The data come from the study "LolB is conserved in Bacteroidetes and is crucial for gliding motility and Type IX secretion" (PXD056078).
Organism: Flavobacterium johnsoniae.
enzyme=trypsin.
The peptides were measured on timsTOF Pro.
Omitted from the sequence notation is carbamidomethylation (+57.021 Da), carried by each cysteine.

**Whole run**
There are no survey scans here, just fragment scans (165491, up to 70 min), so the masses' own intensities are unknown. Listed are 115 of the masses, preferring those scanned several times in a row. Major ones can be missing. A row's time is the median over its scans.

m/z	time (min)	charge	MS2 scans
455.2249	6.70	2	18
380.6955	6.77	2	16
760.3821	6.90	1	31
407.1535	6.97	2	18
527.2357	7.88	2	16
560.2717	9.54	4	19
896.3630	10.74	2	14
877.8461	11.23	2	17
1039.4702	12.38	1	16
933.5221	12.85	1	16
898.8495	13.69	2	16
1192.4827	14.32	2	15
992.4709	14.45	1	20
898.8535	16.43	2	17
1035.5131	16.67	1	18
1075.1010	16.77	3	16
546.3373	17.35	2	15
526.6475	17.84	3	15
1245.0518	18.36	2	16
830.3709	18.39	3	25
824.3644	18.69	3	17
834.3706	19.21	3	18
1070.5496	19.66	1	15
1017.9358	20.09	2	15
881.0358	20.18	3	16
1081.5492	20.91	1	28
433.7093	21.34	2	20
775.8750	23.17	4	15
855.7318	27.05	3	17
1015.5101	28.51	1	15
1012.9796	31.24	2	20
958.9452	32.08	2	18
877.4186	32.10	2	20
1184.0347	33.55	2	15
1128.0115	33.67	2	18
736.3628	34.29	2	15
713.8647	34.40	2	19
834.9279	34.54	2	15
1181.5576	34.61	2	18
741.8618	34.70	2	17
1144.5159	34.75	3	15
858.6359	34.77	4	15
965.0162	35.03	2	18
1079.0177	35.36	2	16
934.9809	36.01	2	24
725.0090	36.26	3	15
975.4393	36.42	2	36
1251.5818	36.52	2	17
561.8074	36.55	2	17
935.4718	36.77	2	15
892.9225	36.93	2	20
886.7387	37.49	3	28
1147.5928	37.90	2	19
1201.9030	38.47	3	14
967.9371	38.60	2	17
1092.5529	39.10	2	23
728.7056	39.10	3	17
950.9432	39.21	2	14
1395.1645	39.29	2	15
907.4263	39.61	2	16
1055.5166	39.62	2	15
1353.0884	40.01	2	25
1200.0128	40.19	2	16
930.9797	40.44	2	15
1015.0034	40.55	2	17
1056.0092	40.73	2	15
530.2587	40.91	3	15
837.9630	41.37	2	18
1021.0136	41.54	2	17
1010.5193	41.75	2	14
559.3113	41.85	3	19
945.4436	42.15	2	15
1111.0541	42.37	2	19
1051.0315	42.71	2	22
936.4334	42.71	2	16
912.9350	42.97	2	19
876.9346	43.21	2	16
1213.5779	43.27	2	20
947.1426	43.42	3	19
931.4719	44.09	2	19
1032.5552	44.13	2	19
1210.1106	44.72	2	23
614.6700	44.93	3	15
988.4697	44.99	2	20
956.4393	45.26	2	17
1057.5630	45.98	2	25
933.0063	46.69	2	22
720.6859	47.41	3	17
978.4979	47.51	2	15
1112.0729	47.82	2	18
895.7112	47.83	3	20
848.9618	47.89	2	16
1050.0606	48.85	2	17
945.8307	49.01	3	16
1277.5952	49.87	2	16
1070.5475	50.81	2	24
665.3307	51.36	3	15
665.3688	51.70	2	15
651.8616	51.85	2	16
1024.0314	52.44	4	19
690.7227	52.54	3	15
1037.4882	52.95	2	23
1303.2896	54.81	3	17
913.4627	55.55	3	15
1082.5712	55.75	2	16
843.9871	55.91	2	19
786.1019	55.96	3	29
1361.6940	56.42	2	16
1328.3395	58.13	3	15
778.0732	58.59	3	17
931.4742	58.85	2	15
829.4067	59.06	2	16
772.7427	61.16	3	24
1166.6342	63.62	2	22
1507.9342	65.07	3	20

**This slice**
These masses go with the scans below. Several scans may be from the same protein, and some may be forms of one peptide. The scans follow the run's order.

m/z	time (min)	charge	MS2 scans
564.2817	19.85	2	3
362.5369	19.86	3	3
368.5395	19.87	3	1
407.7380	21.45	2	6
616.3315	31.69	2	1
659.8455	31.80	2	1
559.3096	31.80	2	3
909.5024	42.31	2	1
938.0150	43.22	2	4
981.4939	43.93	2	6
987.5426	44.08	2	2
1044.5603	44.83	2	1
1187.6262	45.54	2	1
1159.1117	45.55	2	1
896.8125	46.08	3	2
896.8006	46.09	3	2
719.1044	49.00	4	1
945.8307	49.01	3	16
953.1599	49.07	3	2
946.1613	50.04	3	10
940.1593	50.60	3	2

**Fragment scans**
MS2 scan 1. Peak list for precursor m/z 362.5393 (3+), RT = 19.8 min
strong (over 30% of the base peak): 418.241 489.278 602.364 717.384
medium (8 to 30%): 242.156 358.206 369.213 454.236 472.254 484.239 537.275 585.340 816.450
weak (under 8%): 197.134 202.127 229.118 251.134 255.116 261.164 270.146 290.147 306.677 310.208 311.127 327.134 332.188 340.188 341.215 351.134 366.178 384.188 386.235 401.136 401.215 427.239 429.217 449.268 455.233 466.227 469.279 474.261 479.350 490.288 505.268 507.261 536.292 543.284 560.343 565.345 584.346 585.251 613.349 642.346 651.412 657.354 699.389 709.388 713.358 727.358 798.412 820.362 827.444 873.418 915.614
Labelled peaks: {"290.147": "y2+", "418.241": "y3+", "489.278": "y4+", "602.364": "y5+", "717.384": "y6+", "816.450": "y7+", "270.146": "b3+", "369.213": "b4+", "484.239": "b5+", "401.215": "y3-NH3+", "472.254": "y4-NH3+", "584.346": "y5-H2O+", "585.340": "y5-NH3+", "699.389": "y6-H2O+", "449.268": "y8-H2O++", "466.227": "b5-H2O+", "229.118": "int DI"}
Best hit: ST(-h2o)VVDIAKDR
Match confidence: possible, 50%
Not ruled out: S(-h2o)TVVDIAKDR [unlikely, 35%]
Source protein: SusC-like TonB-dependent receptor (Fjoh_0736, A5FLZ8)

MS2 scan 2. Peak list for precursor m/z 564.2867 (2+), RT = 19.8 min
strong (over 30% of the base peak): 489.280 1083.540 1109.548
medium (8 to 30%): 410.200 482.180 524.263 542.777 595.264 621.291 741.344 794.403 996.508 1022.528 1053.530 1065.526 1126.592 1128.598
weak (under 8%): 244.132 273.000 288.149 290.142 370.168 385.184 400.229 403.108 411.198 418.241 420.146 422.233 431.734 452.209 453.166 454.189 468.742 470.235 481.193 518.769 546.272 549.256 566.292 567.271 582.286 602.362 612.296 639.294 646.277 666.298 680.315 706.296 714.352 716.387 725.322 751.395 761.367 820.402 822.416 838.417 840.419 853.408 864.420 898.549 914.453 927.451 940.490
Labelled peaks: {"290.142": "y2+", "418.241": "y3+", "489.280": "y4+", "602.362": "y5+", "741.344": "y6+", "840.419": "y7+", "639.294": "b6+", "838.417": "b8+", "400.229": "y3-H2O+", "822.416": "y7-H2O+", "1022.528": "y9-H2O+", "621.291": "b6-H2O+", "820.402": "b8-H2O+", "411.198": "b8-NH3++", "452.209": "int D(al)IAK"}
Best hit: STVVDIAKDR, carrying an aluminium ion in place of three protons (+23.958 Da) at an undetermined site
Match confidence: probable, 90%
Source protein: SusC-like TonB-dependent receptor (Fjoh_0736, A5FLZ8)

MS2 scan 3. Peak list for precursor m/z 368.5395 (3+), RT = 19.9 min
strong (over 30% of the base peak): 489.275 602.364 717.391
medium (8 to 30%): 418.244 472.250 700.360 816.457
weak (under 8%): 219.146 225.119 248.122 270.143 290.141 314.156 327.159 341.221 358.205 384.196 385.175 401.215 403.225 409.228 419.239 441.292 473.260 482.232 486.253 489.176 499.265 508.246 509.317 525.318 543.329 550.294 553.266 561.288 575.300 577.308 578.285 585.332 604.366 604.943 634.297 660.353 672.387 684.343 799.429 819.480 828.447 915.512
Compared with scan 2, this peptide measures about 23.96 Da lighter. The peaks in common include that scan's y2+, y3+, y4+ and y5+. Moved by the same mass: that scan's y6+ to 717.391, y7+ to 816.457.
Labelled peaks: {"290.141": "y2+", "418.244": "y3+", "489.275": "y4+", "602.364": "y5+", "717.391": "y6+", "816.457": "y7+", "915.512": "y8+", "401.215": "y3-NH3+", "472.250": "y4-NH3+", "585.332": "y5-NH3+", "700.360": "y6-NH3+", "799.429": "y7-NH3+", "270.143": "b3-H2O+"}
Best hit: STVVDIAKDR
Match confidence: confident, 99%
Source protein: SusC-like TonB-dependent receptor (Fjoh_0736, A5FLZ8)

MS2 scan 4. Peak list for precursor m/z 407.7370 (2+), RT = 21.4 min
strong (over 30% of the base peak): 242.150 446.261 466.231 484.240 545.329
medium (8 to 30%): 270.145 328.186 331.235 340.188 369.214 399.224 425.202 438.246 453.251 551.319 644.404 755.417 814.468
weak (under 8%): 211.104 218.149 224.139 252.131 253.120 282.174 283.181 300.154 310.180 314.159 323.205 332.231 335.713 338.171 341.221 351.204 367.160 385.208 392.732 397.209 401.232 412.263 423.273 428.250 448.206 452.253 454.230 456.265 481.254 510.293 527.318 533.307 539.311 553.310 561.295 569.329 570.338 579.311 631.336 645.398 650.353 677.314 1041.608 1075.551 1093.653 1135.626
Labelled peaks: {"218.149": "y2+", "331.235": "y3+", "446.261": "y4+", "545.329": "y5+", "644.404": "y6+", "270.145": "b3+", "369.214": "b4+", "484.240": "b5+", "428.250": "y4-H2O+", "527.318": "y5-H2O+", "252.131": "b3-H2O+", "351.204": "b4-H2O+", "466.231": "b5-H2O+", "579.311": "b6-H2O+", "650.353": "b7-H2O+", "242.150": "a3+", "341.221": "a4+", "399.224": "parent-NH3++", "814.468": "parent+", "300.154": "int DIA", "328.186": "int VDI", "397.209": "int T(-h2o)VVD"}
Best hit: ST(-h2o)VVDIAK
Match confidence: possible, 50%
Not ruled out: S(-h2o)TVVDIAK [possible, 40%]
Source protein: SusC-like TonB-dependent receptor (Fjoh_0736, A5FLZ8)

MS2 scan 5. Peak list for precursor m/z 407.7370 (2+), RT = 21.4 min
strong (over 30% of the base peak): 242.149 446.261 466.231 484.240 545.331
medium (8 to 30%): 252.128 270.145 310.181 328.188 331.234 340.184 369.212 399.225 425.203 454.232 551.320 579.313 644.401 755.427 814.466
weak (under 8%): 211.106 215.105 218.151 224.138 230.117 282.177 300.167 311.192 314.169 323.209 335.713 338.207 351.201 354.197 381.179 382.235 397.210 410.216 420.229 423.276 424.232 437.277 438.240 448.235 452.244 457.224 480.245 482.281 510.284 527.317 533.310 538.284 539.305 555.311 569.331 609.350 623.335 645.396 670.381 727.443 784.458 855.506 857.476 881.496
Labelled peaks: {"218.151": "y2+", "331.234": "y3+", "446.261": "y4+", "545.331": "y5+", "644.401": "y6+", "727.443": "y7+", "270.145": "b3+", "369.212": "b4+", "484.240": "b5+", "527.317": "y5-H2O+", "351.201": "b4-H2O+", "466.231": "b5-H2O+", "579.313": "b6-H2O+", "242.149": "a3+", "399.225": "parent-NH3++", "814.466": "parent+", "215.105": "int VD", "314.169": "int VVD", "328.188": "int VDI", "397.210": "int T(-h2o)VVD"}
Best hit: ST(-h2o)VVDIAK
Match confidence: possible, 60%
Not ruled out: S(-h2o)TVVDIAK [unlikely, 25%]
Source protein: SusC-like TonB-dependent receptor (Fjoh_0736, A5FLZ8)

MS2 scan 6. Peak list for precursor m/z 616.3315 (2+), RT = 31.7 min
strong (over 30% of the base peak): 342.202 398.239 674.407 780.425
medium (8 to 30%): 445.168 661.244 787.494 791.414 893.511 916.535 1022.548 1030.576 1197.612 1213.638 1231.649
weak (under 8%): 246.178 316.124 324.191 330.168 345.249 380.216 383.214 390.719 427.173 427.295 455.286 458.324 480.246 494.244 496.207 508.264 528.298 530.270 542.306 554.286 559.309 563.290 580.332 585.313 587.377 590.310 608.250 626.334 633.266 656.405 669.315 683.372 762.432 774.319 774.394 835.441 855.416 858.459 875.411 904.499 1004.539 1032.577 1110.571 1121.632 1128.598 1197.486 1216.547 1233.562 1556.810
Labelled peaks: {"246.178": "y2+", "345.249": "y3+", "587.377": "y5+", "674.407": "y6+", "787.494": "y7+", "916.535": "y8+", "1030.576": "y9+", "559.309": "y10++", "316.124": "b3+", "445.168": "b4+", "774.319": "b7+", "656.405": "y6-H2O+", "1231.649": "parent+", "324.191": "int EIV-H2O", "330.168": "int ELS", "342.202": "int EIV"}
Best hit: NSNELSEIVVK
Match confidence: confident, 99%
Source protein: SusC-like TonB-dependent receptor (Fjoh_0736, A5FLZ8)

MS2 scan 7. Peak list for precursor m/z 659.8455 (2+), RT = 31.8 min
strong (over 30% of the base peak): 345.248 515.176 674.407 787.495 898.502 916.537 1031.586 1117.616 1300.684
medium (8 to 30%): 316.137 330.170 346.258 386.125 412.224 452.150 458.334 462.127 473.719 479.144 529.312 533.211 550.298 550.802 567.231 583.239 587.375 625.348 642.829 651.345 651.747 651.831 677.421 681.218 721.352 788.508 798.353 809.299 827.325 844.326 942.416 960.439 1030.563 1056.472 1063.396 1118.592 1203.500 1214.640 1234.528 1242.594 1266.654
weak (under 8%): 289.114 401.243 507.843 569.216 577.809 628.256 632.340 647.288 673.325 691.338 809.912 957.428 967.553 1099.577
Compared with scan 6, this peptide measures about 87.03 Da heavier. The peaks in common include that scan's y3+, y5+, y6+, y7+, y8+ and y9+.
Labelled peaks: {"345.248": "y3+", "458.334": "y4+", "587.375": "y5+", "674.407": "y6+", "787.495": "y7+", "916.537": "y8+", "1030.563": "y9+", "1117.616": "y10+", "289.114": "b3+", "550.298": "y10-H2O++", "550.802": "y10-NH3++", "1214.640": "y11-NH3+", "386.125": "b4-NH3+", "515.176": "b5-NH3+", "628.256": "b6-NH3+", "844.326": "b8-NH3+", "957.428": "b9-NH3+", "1056.472": "b10-NH3+", "651.345": "parent-NH3++"}
Best hit: SNSNELSEIVVK
Match confidence: confident, 99%
Source protein: SusC-like TonB-dependent receptor (Fjoh_0736, A5FLZ8)

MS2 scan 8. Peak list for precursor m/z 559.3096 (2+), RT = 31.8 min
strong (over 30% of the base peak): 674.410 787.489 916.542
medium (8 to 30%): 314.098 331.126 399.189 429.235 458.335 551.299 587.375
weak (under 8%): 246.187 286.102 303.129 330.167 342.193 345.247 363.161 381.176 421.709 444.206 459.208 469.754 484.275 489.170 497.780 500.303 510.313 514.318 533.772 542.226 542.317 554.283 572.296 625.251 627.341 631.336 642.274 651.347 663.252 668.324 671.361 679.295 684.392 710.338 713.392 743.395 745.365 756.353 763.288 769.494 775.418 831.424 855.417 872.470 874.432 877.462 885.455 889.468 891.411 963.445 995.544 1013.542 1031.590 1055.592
Relative to scan 6, the neutral mass is about 114.04 Da lighter. The peaks in common include that scan's y3+, y5+, y6+, y7+ and y8+. Moved by the same mass: that scan's b4+ to 331.126 (b3+ here).
Labelled peaks: {"345.247": "y3+", "458.335": "y4+", "587.375": "y5+", "674.410": "y6+", "787.489": "y7+", "916.542": "y8+", "331.126": "b3+", "444.206": "b4+", "769.494": "y7-H2O+", "1013.542": "y9-NH3+", "314.098": "b3-NH3+", "642.274": "b6-H2O+", "756.353": "b7-NH3+", "855.417": "b8-NH3+", "303.129": "a3+", "330.167": "int ELS", "429.235": "int SEIV", "459.208": "int ELSE"}
Best hit: SNELSEIVVK
Match confidence: confident, 99%
Source protein: SusC-like TonB-dependent receptor (Fjoh_0736, A5FLZ8)

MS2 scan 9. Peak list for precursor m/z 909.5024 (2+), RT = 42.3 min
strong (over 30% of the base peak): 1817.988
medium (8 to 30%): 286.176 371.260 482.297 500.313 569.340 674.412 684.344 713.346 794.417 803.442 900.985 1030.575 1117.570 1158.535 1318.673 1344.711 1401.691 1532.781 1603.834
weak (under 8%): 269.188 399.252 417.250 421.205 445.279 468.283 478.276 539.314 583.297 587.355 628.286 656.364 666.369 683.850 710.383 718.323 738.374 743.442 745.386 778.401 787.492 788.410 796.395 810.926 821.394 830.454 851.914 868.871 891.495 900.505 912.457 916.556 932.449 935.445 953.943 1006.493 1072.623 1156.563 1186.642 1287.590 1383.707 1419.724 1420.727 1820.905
Against scan 7, this peptide measures about 499.31 Da heavier. The peaks in common include that scan's y6+, y7+ and y9+. Moved by the same mass: that scan's b3+ to 788.410 (b8+ here).
Labelled peaks: {"674.412": "y6+", "787.492": "y7+", "1030.575": "y9+", "1318.673": "y12+", "1419.724": "y13+", "710.383": "y13++", "1603.834": "y15+", "286.176": "b3+", "500.313": "b5+", "788.410": "b8+", "482.297": "b5-H2O+", "569.340": "b6-H2O+", "684.344": "b7-NH3+", "900.505": "parent-H2O++", "900.985": "parent-NH3++", "1817.988": "parent+", "1420.727": "y13+ M+1"}
Best hit: TIALTSNSNELSEIVVK
Match confidence: probable, 90%
Source protein: SusC-like TonB-dependent receptor (Fjoh_0736, A5FLZ8)

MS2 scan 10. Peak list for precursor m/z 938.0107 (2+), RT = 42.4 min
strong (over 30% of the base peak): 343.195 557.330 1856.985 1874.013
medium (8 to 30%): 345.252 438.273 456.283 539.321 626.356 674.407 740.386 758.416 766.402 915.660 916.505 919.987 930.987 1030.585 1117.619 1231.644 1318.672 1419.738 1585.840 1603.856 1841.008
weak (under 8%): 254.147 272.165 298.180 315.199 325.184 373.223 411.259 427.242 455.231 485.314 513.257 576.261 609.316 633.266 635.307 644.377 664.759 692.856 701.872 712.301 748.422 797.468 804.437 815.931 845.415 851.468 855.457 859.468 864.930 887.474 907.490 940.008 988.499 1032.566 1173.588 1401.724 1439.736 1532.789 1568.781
Relative to scan 9, the neutral mass is about 57.02 Da heavier. Shared peaks include scan 9's y6+, y9+, y12+, y13+ and y15+. Moved by the same mass: that scan's b3+ to 343.195 (b4+ here), b5+ to 557.330 (b6+ here).
Labelled peaks: {"345.252": "y3+", "674.407": "y6+", "1030.585": "y9+", "1117.619": "y10+", "1231.644": "y11+", "1318.672": "y12+", "1419.738": "y13+", "1532.789": "y14+", "1603.856": "y15+", "272.165": "b3+", "343.195": "b4+", "456.283": "b5+", "557.330": "b6+", "758.416": "b8+", "1401.724": "y13-H2O+", "1585.840": "y15-H2O+", "254.147": "b3-H2O+", "325.184": "b4-H2O+", "438.273": "b5-H2O+", "539.321": "b6-H2O+", "626.356": "b7-H2O+", "740.386": "b8-H2O+"}
Best hit: GTIALTSNSNELSEIVVK
Match confidence: confident, 99%
Source protein: SusC-like TonB-dependent receptor (Fjoh_0736, A5FLZ8)

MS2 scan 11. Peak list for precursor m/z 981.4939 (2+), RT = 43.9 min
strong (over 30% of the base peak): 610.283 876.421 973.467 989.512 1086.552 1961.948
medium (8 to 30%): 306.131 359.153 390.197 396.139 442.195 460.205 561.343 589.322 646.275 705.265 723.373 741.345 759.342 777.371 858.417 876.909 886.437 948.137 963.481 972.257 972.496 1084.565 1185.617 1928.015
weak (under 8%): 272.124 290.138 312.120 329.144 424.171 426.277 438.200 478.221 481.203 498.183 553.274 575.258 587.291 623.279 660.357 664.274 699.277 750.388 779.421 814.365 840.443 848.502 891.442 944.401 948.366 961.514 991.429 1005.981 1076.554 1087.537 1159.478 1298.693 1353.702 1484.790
Labelled peaks: {"390.197": "y3+", "610.283": "y5+", "723.373": "y6+", "886.437": "y7+", "973.467": "y8+", "1086.552": "y9+", "1185.617": "y10+", "1298.693": "y11+", "1484.790": "y13+", "290.138": "b3+", "478.221": "b5+", "664.274": "b7+", "777.371": "b8+", "876.421": "b9+", "989.512": "b10+", "1076.554": "b11+", "272.124": "b3-H2O+", "359.153": "b4-H2O+", "460.205": "b5-H2O+", "646.275": "b7-H2O+", "759.342": "b8-H2O+", "858.417": "b9-H2O+", "972.496": "parent-H2O++"}
Best hit: STTSTGEIVISYLGYENK
Match confidence: confident, 99%
Source protein: SusC-like TonB-dependent receptor (Fjoh_0736, A5FLZ8)

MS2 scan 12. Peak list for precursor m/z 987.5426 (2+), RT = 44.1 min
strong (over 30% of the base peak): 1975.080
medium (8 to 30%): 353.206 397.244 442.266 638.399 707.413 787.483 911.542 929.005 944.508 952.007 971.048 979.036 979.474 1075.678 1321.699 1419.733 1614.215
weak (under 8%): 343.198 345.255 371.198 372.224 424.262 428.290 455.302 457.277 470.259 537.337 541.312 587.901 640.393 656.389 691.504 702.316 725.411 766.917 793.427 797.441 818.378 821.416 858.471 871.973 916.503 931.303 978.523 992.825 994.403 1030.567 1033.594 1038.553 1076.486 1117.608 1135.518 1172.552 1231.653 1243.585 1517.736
Relative to scan 10, this peptide measures about 99.06 Da heavier. Recurring here: that scan's y3+, y9+, y10+, y11+ and y13+. Shifted by that mass: that scan's b4+ to 442.266 (b5+ here), b6+ to 656.389 (b7+ here).
Labelled peaks: {"345.255": "y3+", "787.483": "y7+", "1030.567": "y9+", "1117.608": "y10+", "1231.653": "y11+", "1419.733": "y13+", "766.917": "y14++", "442.266": "b5+", "656.389": "b7+", "944.508": "b10+", "793.427": "y15-H2O++", "929.005": "y18-H2O++", "424.262": "b5-H2O+", "537.337": "b6-H2O+", "638.399": "b7-H2O+", "725.411": "b8-H2O+", "978.523": "parent-H2O++", "979.036": "parent-NH3++", "343.198": "int GTIA"}
Best hit: VGTIALTSNSNELSEIVVK
Match confidence: probable, 90%
Source protein: SusC-like TonB-dependent receptor (Fjoh_0736, A5FLZ8)

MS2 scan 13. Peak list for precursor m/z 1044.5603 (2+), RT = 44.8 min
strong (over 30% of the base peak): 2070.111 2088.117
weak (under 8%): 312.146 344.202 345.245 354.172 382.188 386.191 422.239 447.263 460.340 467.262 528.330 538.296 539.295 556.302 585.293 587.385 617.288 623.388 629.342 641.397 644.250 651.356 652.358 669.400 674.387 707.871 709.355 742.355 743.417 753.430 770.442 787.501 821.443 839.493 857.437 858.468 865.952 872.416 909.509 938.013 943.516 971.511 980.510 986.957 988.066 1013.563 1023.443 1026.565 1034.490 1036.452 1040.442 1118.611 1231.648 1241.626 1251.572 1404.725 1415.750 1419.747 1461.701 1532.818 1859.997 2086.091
Compared with scan 12, this peptide measures about 114.04 Da heavier. Shared peaks include that scan's y7+, y11+ and y13+. Shifted by that mass: that scan's b5+ to 556.302 (b6+ here), b7+ to 770.442 (b8+ here).
Labelled peaks: {"345.245": "y3+", "587.385": "y5+", "787.501": "y7+", "1231.648": "y11+", "1419.747": "y13+", "1532.818": "y14+", "909.509": "y17++", "938.013": "y18++", "556.302": "b6+", "669.400": "b7+", "770.442": "b8+", "971.511": "b10+", "1013.563": "y9-NH3+", "354.172": "b4-H2O+", "467.262": "b5-H2O+", "538.296": "b6-H2O+", "652.358": "b7-NH3+", "641.397": "a7+", "2088.117": "parent+"}
Best hit: NVGTIALTSNSNELSEIVVK
Match confidence: confident, 99%
Source protein: SusC-like TonB-dependent receptor (Fjoh_0736, A5FLZ8)

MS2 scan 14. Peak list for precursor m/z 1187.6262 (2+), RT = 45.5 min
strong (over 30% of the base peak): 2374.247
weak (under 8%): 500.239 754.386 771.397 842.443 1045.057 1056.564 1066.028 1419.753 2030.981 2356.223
Compared with scan 13, this peptide measures about 286.13 Da heavier. The peaks in common include scan 13's y13+. Moved by the same mass: scan 13's b6+ to 842.443 (b10+ here), b8+ to 1056.564 (b12+ here).
Labelled peaks: {"1419.753": "y13+", "500.239": "b6+", "771.397": "b9+", "842.443": "b10+", "1056.564": "b12+", "754.386": "b9-NH3+", "2374.247": "parent+"}
Best hit: GGTANVGTIALTSNSNELSEIVVK
Match confidence: possible, 60%
Source protein: SusC-like TonB-dependent receptor (Fjoh_0736, A5FLZ8), if the peptide is right

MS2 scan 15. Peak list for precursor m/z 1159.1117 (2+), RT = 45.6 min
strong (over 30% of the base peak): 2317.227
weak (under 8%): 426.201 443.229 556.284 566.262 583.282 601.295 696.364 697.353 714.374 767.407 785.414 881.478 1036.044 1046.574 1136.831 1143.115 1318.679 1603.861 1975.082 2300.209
Against scan 10, this peptide measures about 442.20 Da heavier. Recurring here: scan 10's y12+ and y15+. Moved by the same mass: that scan's b3+ to 714.374 (b8+ here), b4+ to 785.414 (b9+ here).
Labelled peaks: {"1318.679": "y12+", "1603.861": "y15+", "443.229": "b5+", "601.295": "b7+", "714.374": "b8+", "785.414": "b9+", "1036.044": "y20-NH3++", "426.201": "b5-NH3+", "583.282": "b7-H2O+", "696.364": "b8-H2O+", "697.353": "b8-NH3+", "767.407": "b9-H2O+", "881.478": "b10-NH3+", "2317.227": "parent+"}
Best hit: GTANVGTIALTSNSNELSEIVVK
Match confidence: possible, 60%
Source protein: SusC-like TonB-dependent receptor (Fjoh_0736, A5FLZ8), if the peptide is right

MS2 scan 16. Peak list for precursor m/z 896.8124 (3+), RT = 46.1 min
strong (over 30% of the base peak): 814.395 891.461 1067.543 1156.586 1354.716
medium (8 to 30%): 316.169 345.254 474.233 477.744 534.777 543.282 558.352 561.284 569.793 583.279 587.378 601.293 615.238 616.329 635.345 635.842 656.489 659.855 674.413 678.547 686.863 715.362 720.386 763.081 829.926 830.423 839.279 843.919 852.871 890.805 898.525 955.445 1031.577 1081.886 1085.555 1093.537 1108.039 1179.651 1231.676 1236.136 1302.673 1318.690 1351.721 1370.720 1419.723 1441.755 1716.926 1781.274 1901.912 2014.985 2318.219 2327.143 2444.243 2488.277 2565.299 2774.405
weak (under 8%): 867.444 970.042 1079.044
Against scan 13, the neutral mass is about 600.31 Da heavier. Recurring here: scan 13's y3+, y5+ and y13+. Moved by the same mass: scan 13's b6+ to 1156.586 (b13+ here).
Labelled peaks: {"345.254": "y3+", "587.378": "y5+", "674.413": "y6+", "1231.676": "y11+", "616.329": "y11++", "1318.690": "y12+", "659.855": "y12++", "1419.723": "y13+", "1716.926": "y16+", "2488.277": "y25+", "601.293": "b7+", "814.395": "b9+", "1085.555": "b12+", "1156.586": "b13+", "1370.720": "b15+", "1901.912": "b20+", "2014.985": "b21+", "898.525": "y8-H2O+", "1236.136": "y25-NH3++", "583.279": "b7-H2O+", "955.445": "b11-NH3+", "1067.543": "b12-H2O+", "2327.143": "b24-NH3+", "890.805": "parent-H2O+++"}
Best hit: TVNGGTANVGTIALTSNSNELSEIVVK
Match confidence: confident, 99%
Source protein: SusC-like TonB-dependent receptor (Fjoh_0736, A5FLZ8)

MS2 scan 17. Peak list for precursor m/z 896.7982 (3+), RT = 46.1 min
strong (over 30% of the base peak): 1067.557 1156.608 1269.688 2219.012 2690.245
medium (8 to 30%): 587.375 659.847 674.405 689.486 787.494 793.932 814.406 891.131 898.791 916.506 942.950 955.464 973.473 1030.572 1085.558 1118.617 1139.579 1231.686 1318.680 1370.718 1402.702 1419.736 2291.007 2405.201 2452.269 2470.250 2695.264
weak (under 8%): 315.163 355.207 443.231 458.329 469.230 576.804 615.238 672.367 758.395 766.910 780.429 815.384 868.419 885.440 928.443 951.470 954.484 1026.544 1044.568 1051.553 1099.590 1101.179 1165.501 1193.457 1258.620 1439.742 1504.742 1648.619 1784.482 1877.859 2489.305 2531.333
Same precursor as scan 16 and at about the same time. Shared peaks include scan 16's b12+, b13+, b15+, y5+, y6+, y12+, y12++ and y13+.
Labelled peaks: {"458.329": "y4+", "587.375": "y5+", "674.405": "y6+", "787.494": "y7+", "1030.572": "y9+", "1318.680": "y12+", "659.847": "y12++", "1419.736": "y13+", "766.910": "y14++", "1044.568": "y20++", "315.163": "b3+", "814.406": "b9+", "1085.558": "b12+", "1156.608": "b13+", "1269.688": "b14+", "1370.718": "b15+", "1099.590": "y10-H2O+", "1402.702": "y13-NH3+", "758.395": "y14-NH3++", "793.932": "y15-NH3++", "2470.250": "y25-H2O+", "955.464": "b11-NH3+", "1067.557": "b12-H2O+", "1139.579": "b13-NH3+", "1439.742": "b16-H2O+", "891.131": "parent-NH3+++"}
Best hit: TVNGGTANVGTIALTSNSNELSEIVVK
Match confidence: probable, 90%
Source protein: SusC-like TonB-dependent receptor (Fjoh_0736, A5FLZ8)

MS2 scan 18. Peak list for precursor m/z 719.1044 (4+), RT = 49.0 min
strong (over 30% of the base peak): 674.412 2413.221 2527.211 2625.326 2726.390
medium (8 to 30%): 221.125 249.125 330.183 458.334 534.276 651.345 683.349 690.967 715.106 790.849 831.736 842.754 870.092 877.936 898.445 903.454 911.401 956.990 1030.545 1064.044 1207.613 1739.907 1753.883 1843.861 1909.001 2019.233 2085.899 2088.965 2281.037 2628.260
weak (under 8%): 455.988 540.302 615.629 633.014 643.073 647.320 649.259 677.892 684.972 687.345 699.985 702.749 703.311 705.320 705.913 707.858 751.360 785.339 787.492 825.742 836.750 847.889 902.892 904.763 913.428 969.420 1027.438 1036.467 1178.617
Labelled peaks: {"458.334": "y4+", "674.412": "y6+", "787.492": "y7+", "877.936": "y16++", "956.990": "y18++", "2625.326": "y26+", "2726.390": "y27+", "249.125": "b2+", "2628.260": "b26+", "330.183": "b3-H2O+", "221.125": "a2+"}
Best hit: FTVNGGTANVGTIALTSNSNELSEIVVK with a calcium ion in place of two protons (+37.947 Da) (unlocalised)
Match confidence: possible, 40%
Source protein: SusC-like TonB-dependent receptor (Fjoh_0736, A5FLZ8), if the peptide is right

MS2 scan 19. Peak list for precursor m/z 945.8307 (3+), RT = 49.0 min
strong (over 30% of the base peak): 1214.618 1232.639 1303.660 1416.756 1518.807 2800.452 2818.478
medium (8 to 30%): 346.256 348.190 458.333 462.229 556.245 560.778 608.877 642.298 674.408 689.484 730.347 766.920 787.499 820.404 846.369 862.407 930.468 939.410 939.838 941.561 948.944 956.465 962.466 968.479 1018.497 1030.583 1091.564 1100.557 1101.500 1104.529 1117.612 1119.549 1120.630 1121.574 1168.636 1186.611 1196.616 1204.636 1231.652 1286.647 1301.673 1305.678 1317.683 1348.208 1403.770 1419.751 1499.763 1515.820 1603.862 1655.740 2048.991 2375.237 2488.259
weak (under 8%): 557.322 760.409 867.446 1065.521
Against scan 16, the neutral mass is about 147.05 Da heavier. Recurring here: scan 16's y6+, y11+, y13+ and y25+. Shifted by that mass: that scan's b13+ to 1303.660 (b14+ here), b20+ to 2048.991 (b21+ here).
Labelled peaks: {"458.333": "y4+", "674.408": "y6+", "787.499": "y7+", "1030.583": "y9+", "1117.612": "y10+", "1231.652": "y11+", "1419.751": "y13+", "766.920": "y14++", "1603.862": "y15+", "2488.259": "y25+", "348.190": "b3+", "462.229": "b4+", "862.407": "b9+", "1018.497": "b11+", "1119.549": "b12+", "1232.639": "b13+", "1303.660": "b14+", "1416.756": "b15+", "2048.991": "b21+", "1301.673": "y12-NH3+", "1515.820": "y14-NH3+", "730.347": "b8-H2O+", "1214.618": "b13-H2O+", "1286.647": "b14-NH3+", "1499.763": "b16-H2O+", "1204.636": "a13+", "939.838": "parent-H2O+++"}
Best hit: FTVNGGTANVGTIALTSNSNELSEIVVK
Match confidence: confident, 99%
Source protein: SusC-like TonB-dependent receptor (Fjoh_0736, A5FLZ8)

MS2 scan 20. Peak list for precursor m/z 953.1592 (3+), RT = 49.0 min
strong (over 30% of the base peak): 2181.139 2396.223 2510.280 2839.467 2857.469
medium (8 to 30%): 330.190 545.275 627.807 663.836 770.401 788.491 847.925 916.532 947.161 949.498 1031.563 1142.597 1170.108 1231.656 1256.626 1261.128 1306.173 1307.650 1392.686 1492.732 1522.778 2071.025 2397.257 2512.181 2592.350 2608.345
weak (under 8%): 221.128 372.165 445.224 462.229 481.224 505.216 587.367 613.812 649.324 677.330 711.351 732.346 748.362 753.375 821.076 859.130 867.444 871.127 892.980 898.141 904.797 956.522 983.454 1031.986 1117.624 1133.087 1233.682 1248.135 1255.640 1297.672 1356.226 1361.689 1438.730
Labelled peaks: nothing assigned
Best hit: no confident match

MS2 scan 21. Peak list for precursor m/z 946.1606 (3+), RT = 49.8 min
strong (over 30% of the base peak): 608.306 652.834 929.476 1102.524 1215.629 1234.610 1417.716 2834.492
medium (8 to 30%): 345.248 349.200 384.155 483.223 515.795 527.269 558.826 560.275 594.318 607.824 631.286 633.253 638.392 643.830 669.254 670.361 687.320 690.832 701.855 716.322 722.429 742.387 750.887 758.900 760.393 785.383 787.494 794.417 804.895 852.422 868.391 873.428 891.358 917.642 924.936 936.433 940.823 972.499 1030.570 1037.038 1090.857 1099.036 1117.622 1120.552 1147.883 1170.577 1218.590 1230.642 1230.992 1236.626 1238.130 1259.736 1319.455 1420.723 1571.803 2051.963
Labelled peaks: {"345.248": "y3+", "787.494": "y7+", "1030.570": "y9+", "515.795": "y9++", "1117.622": "y10+", "1420.723": "y13+", "1215.629": "y11-NH3+", "607.824": "y11-H2O++", "608.306": "y11-NH3++", "701.855": "y13-H2O++", "758.900": "y14-NH3++", "794.417": "y15-NH3++", "929.476": "y18-H2O++", "1236.626": "y25-NH3++", "1102.524": "b12-NH3+"}
Best hit: FTVNGGTANVGTIALTSN(deam)SNELSEIVVK
Match confidence: unlikely, 30%
Not ruled out: FTVN(deam)GGTANVGTIALTSNSNELSEIVVK [unlikely, 20%]
Source protein: SusC-like TonB-dependent receptor (Fjoh_0736, A5FLZ8), if the peptide is right

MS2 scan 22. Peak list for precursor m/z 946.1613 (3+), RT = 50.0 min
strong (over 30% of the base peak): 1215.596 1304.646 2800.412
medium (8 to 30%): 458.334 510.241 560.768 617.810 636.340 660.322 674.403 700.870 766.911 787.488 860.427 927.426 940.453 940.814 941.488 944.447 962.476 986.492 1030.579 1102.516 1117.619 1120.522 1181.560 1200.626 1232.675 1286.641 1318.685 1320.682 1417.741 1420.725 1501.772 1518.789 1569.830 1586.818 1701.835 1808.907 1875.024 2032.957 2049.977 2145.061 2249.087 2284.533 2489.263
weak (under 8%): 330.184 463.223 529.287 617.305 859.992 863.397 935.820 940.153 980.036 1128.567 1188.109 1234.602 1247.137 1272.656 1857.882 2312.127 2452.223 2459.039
Relative to scan 19, the neutral mass is about 0.99 Da heavier. Shared peaks include that scan's y4+, y6+, y7+, y9+, y10+ and y14++. Shifted by that mass: that scan's b4+ to 463.223, b9+ to 863.397, b12+ to 1120.522, b14+ to 1304.646, b15+ to 1417.741.
Labelled peaks: {"458.334": "y4+", "674.403": "y6+", "787.488": "y7+", "1030.579": "y9+", "1117.619": "y10+", "1318.685": "y12+", "766.911": "y14++", "1875.024": "y18+", "2489.263": "y25+", "463.223": "b4+", "863.397": "b9+", "962.476": "b10+", "1120.522": "b12+", "1304.646": "b14+", "1417.741": "b15+", "1518.789": "b16+", "2049.977": "b21+", "1586.818": "y15-NH3+", "330.184": "b3-H2O+", "944.447": "b10-H2O+", "1102.516": "b12-H2O+", "1215.596": "b13-H2O+", "1286.641": "b14-H2O+", "1501.772": "b16-NH3+", "1701.835": "b18-H2O+", "2032.957": "b21-NH3+", "2145.061": "b22-H2O+", "940.153": "parent-H2O+++"}
Best hit: FTVN(deam)GGTANVGTIALTSNSNELSEIVVK
Match confidence: likely, 80%
Not ruled out: FTVNGGTAN(deam)VGTIALTSNSNELSEIVVK [unlikely, 10%]
Source protein: SusC-like TonB-dependent receptor (Fjoh_0736, A5FLZ8)

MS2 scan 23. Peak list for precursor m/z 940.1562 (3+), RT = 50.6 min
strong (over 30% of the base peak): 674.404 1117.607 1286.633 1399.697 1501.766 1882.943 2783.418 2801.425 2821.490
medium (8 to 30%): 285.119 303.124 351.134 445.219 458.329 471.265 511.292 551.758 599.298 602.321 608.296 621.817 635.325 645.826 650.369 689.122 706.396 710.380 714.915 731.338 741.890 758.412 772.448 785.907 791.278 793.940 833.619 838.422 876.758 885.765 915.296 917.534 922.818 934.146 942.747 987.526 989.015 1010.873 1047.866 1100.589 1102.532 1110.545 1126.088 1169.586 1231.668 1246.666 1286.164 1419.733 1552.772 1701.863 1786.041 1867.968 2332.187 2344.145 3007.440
Labelled peaks: {"458.329": "y4+", "674.404": "y6+", "1117.607": "y10+", "1231.668": "y11+", "1419.733": "y13+", "710.380": "y13++", "987.526": "y19++", "731.338": "b8+", "1102.532": "b12+", "1286.633": "b14+", "1399.697": "b15+", "1701.863": "b18+", "1100.589": "y10-NH3+", "758.412": "y14-NH3++", "934.146": "parent-H2O+++"}
Best hit: FTVN(-nh3)GGTANVGTIALTSNSNELSEIVVK
Match confidence: unlikely, 25%
Not ruled out: FTVNGGTAN(-nh3)VGTIALTSNSNELSEIVVK [unlikely, 10%]
Source protein: SusC-like TonB-dependent receptor (Fjoh_0736, A5FLZ8), if the peptide is right

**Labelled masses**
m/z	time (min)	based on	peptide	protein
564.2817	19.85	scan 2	STVVDIAKDR with an aluminium ion in place of three protons (+23.958 Da); the site is not settled	SusC-like TonB-dependent receptor (A5FLZ8)
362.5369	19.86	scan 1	ST(-h2o)VVDIAKDR (site uncertain)	SusC-like TonB-dependent receptor (A5FLZ8)
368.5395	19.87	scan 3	STVVDIAKDR	SusC-like TonB-dependent receptor (A5FLZ8)
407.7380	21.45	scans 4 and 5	ST(-h2o)VVDIAK (site uncertain)	SusC-like TonB-dependent receptor (A5FLZ8)
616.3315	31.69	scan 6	NSNELSEIVVK	SusC-like TonB-dependent receptor (A5FLZ8)
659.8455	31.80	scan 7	SNSNELSEIVVK	SusC-like TonB-dependent receptor (A5FLZ8)
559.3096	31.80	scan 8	SNELSEIVVK	SusC-like TonB-dependent receptor (A5FLZ8)
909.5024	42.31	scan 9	TIALTSNSNELSEIVVK	SusC-like TonB-dependent receptor (A5FLZ8)
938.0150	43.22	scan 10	GTIALTSNSNELSEIVVK	SusC-like TonB-dependent receptor (A5FLZ8)
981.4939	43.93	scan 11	STTSTGEIVISYLGYENK	SusC-like TonB-dependent receptor (A5FLZ8)
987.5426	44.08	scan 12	VGTIALTSNSNELSEIVVK	SusC-like TonB-dependent receptor (A5FLZ8)
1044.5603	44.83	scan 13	NVGTIALTSNSNELSEIVVK	SusC-like TonB-dependent receptor (A5FLZ8)
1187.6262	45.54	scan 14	GGTANVGTIALTSNSNELSEIVVK (uncertain)	SusC-like TonB-dependent receptor (A5FLZ8), if the peptide is right
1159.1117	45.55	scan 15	GTANVGTIALTSNSNELSEIVVK (uncertain)	SusC-like TonB-dependent receptor (A5FLZ8), if the peptide is right
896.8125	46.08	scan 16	TVNGGTANVGTIALTSNSNELSEIVVK	SusC-like TonB-dependent receptor (A5FLZ8)
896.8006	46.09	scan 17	TVNGGTANVGTIALTSNSNELSEIVVK	SusC-like TonB-dependent receptor (A5FLZ8)
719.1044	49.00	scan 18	FTVNGGTANVGTIALTSNSNELSEIVVK + a calcium ion in place of two protons (+37.947 Da) (site open) (only a guess)	SusC-like TonB-dependent receptor (A5FLZ8), if the peptide is right
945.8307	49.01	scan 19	FTVNGGTANVGTIALTSNSNELSEIVVK	SusC-like TonB-dependent receptor (A5FLZ8)
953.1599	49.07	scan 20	unassigned	-
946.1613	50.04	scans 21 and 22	FTVN(deam)GGTANVGTIALTSNSNELSEIVVK (site uncertain)	SusC-like TonB-dependent receptor (A5FLZ8)
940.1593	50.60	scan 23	FTVN(-nh3)GGTANVGTIALTSNSNELSEIVVK (only a guess)	SusC-like TonB-dependent receptor (A5FLZ8), if the peptide is right

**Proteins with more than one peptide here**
- Scans 1, 2, 3, 4, 5, 6, 7, 8, 9, 10, 11, 12, 13, 16, 17, 19 and 22: 12 peptides of SusC-like TonB-dependent receptor (Fjoh_0736, A5FLZ8). These scans cover residues 63-80 and 84-121 of its 942 residues. Scans 14, 15, 18, 21 and 23 may belong here too.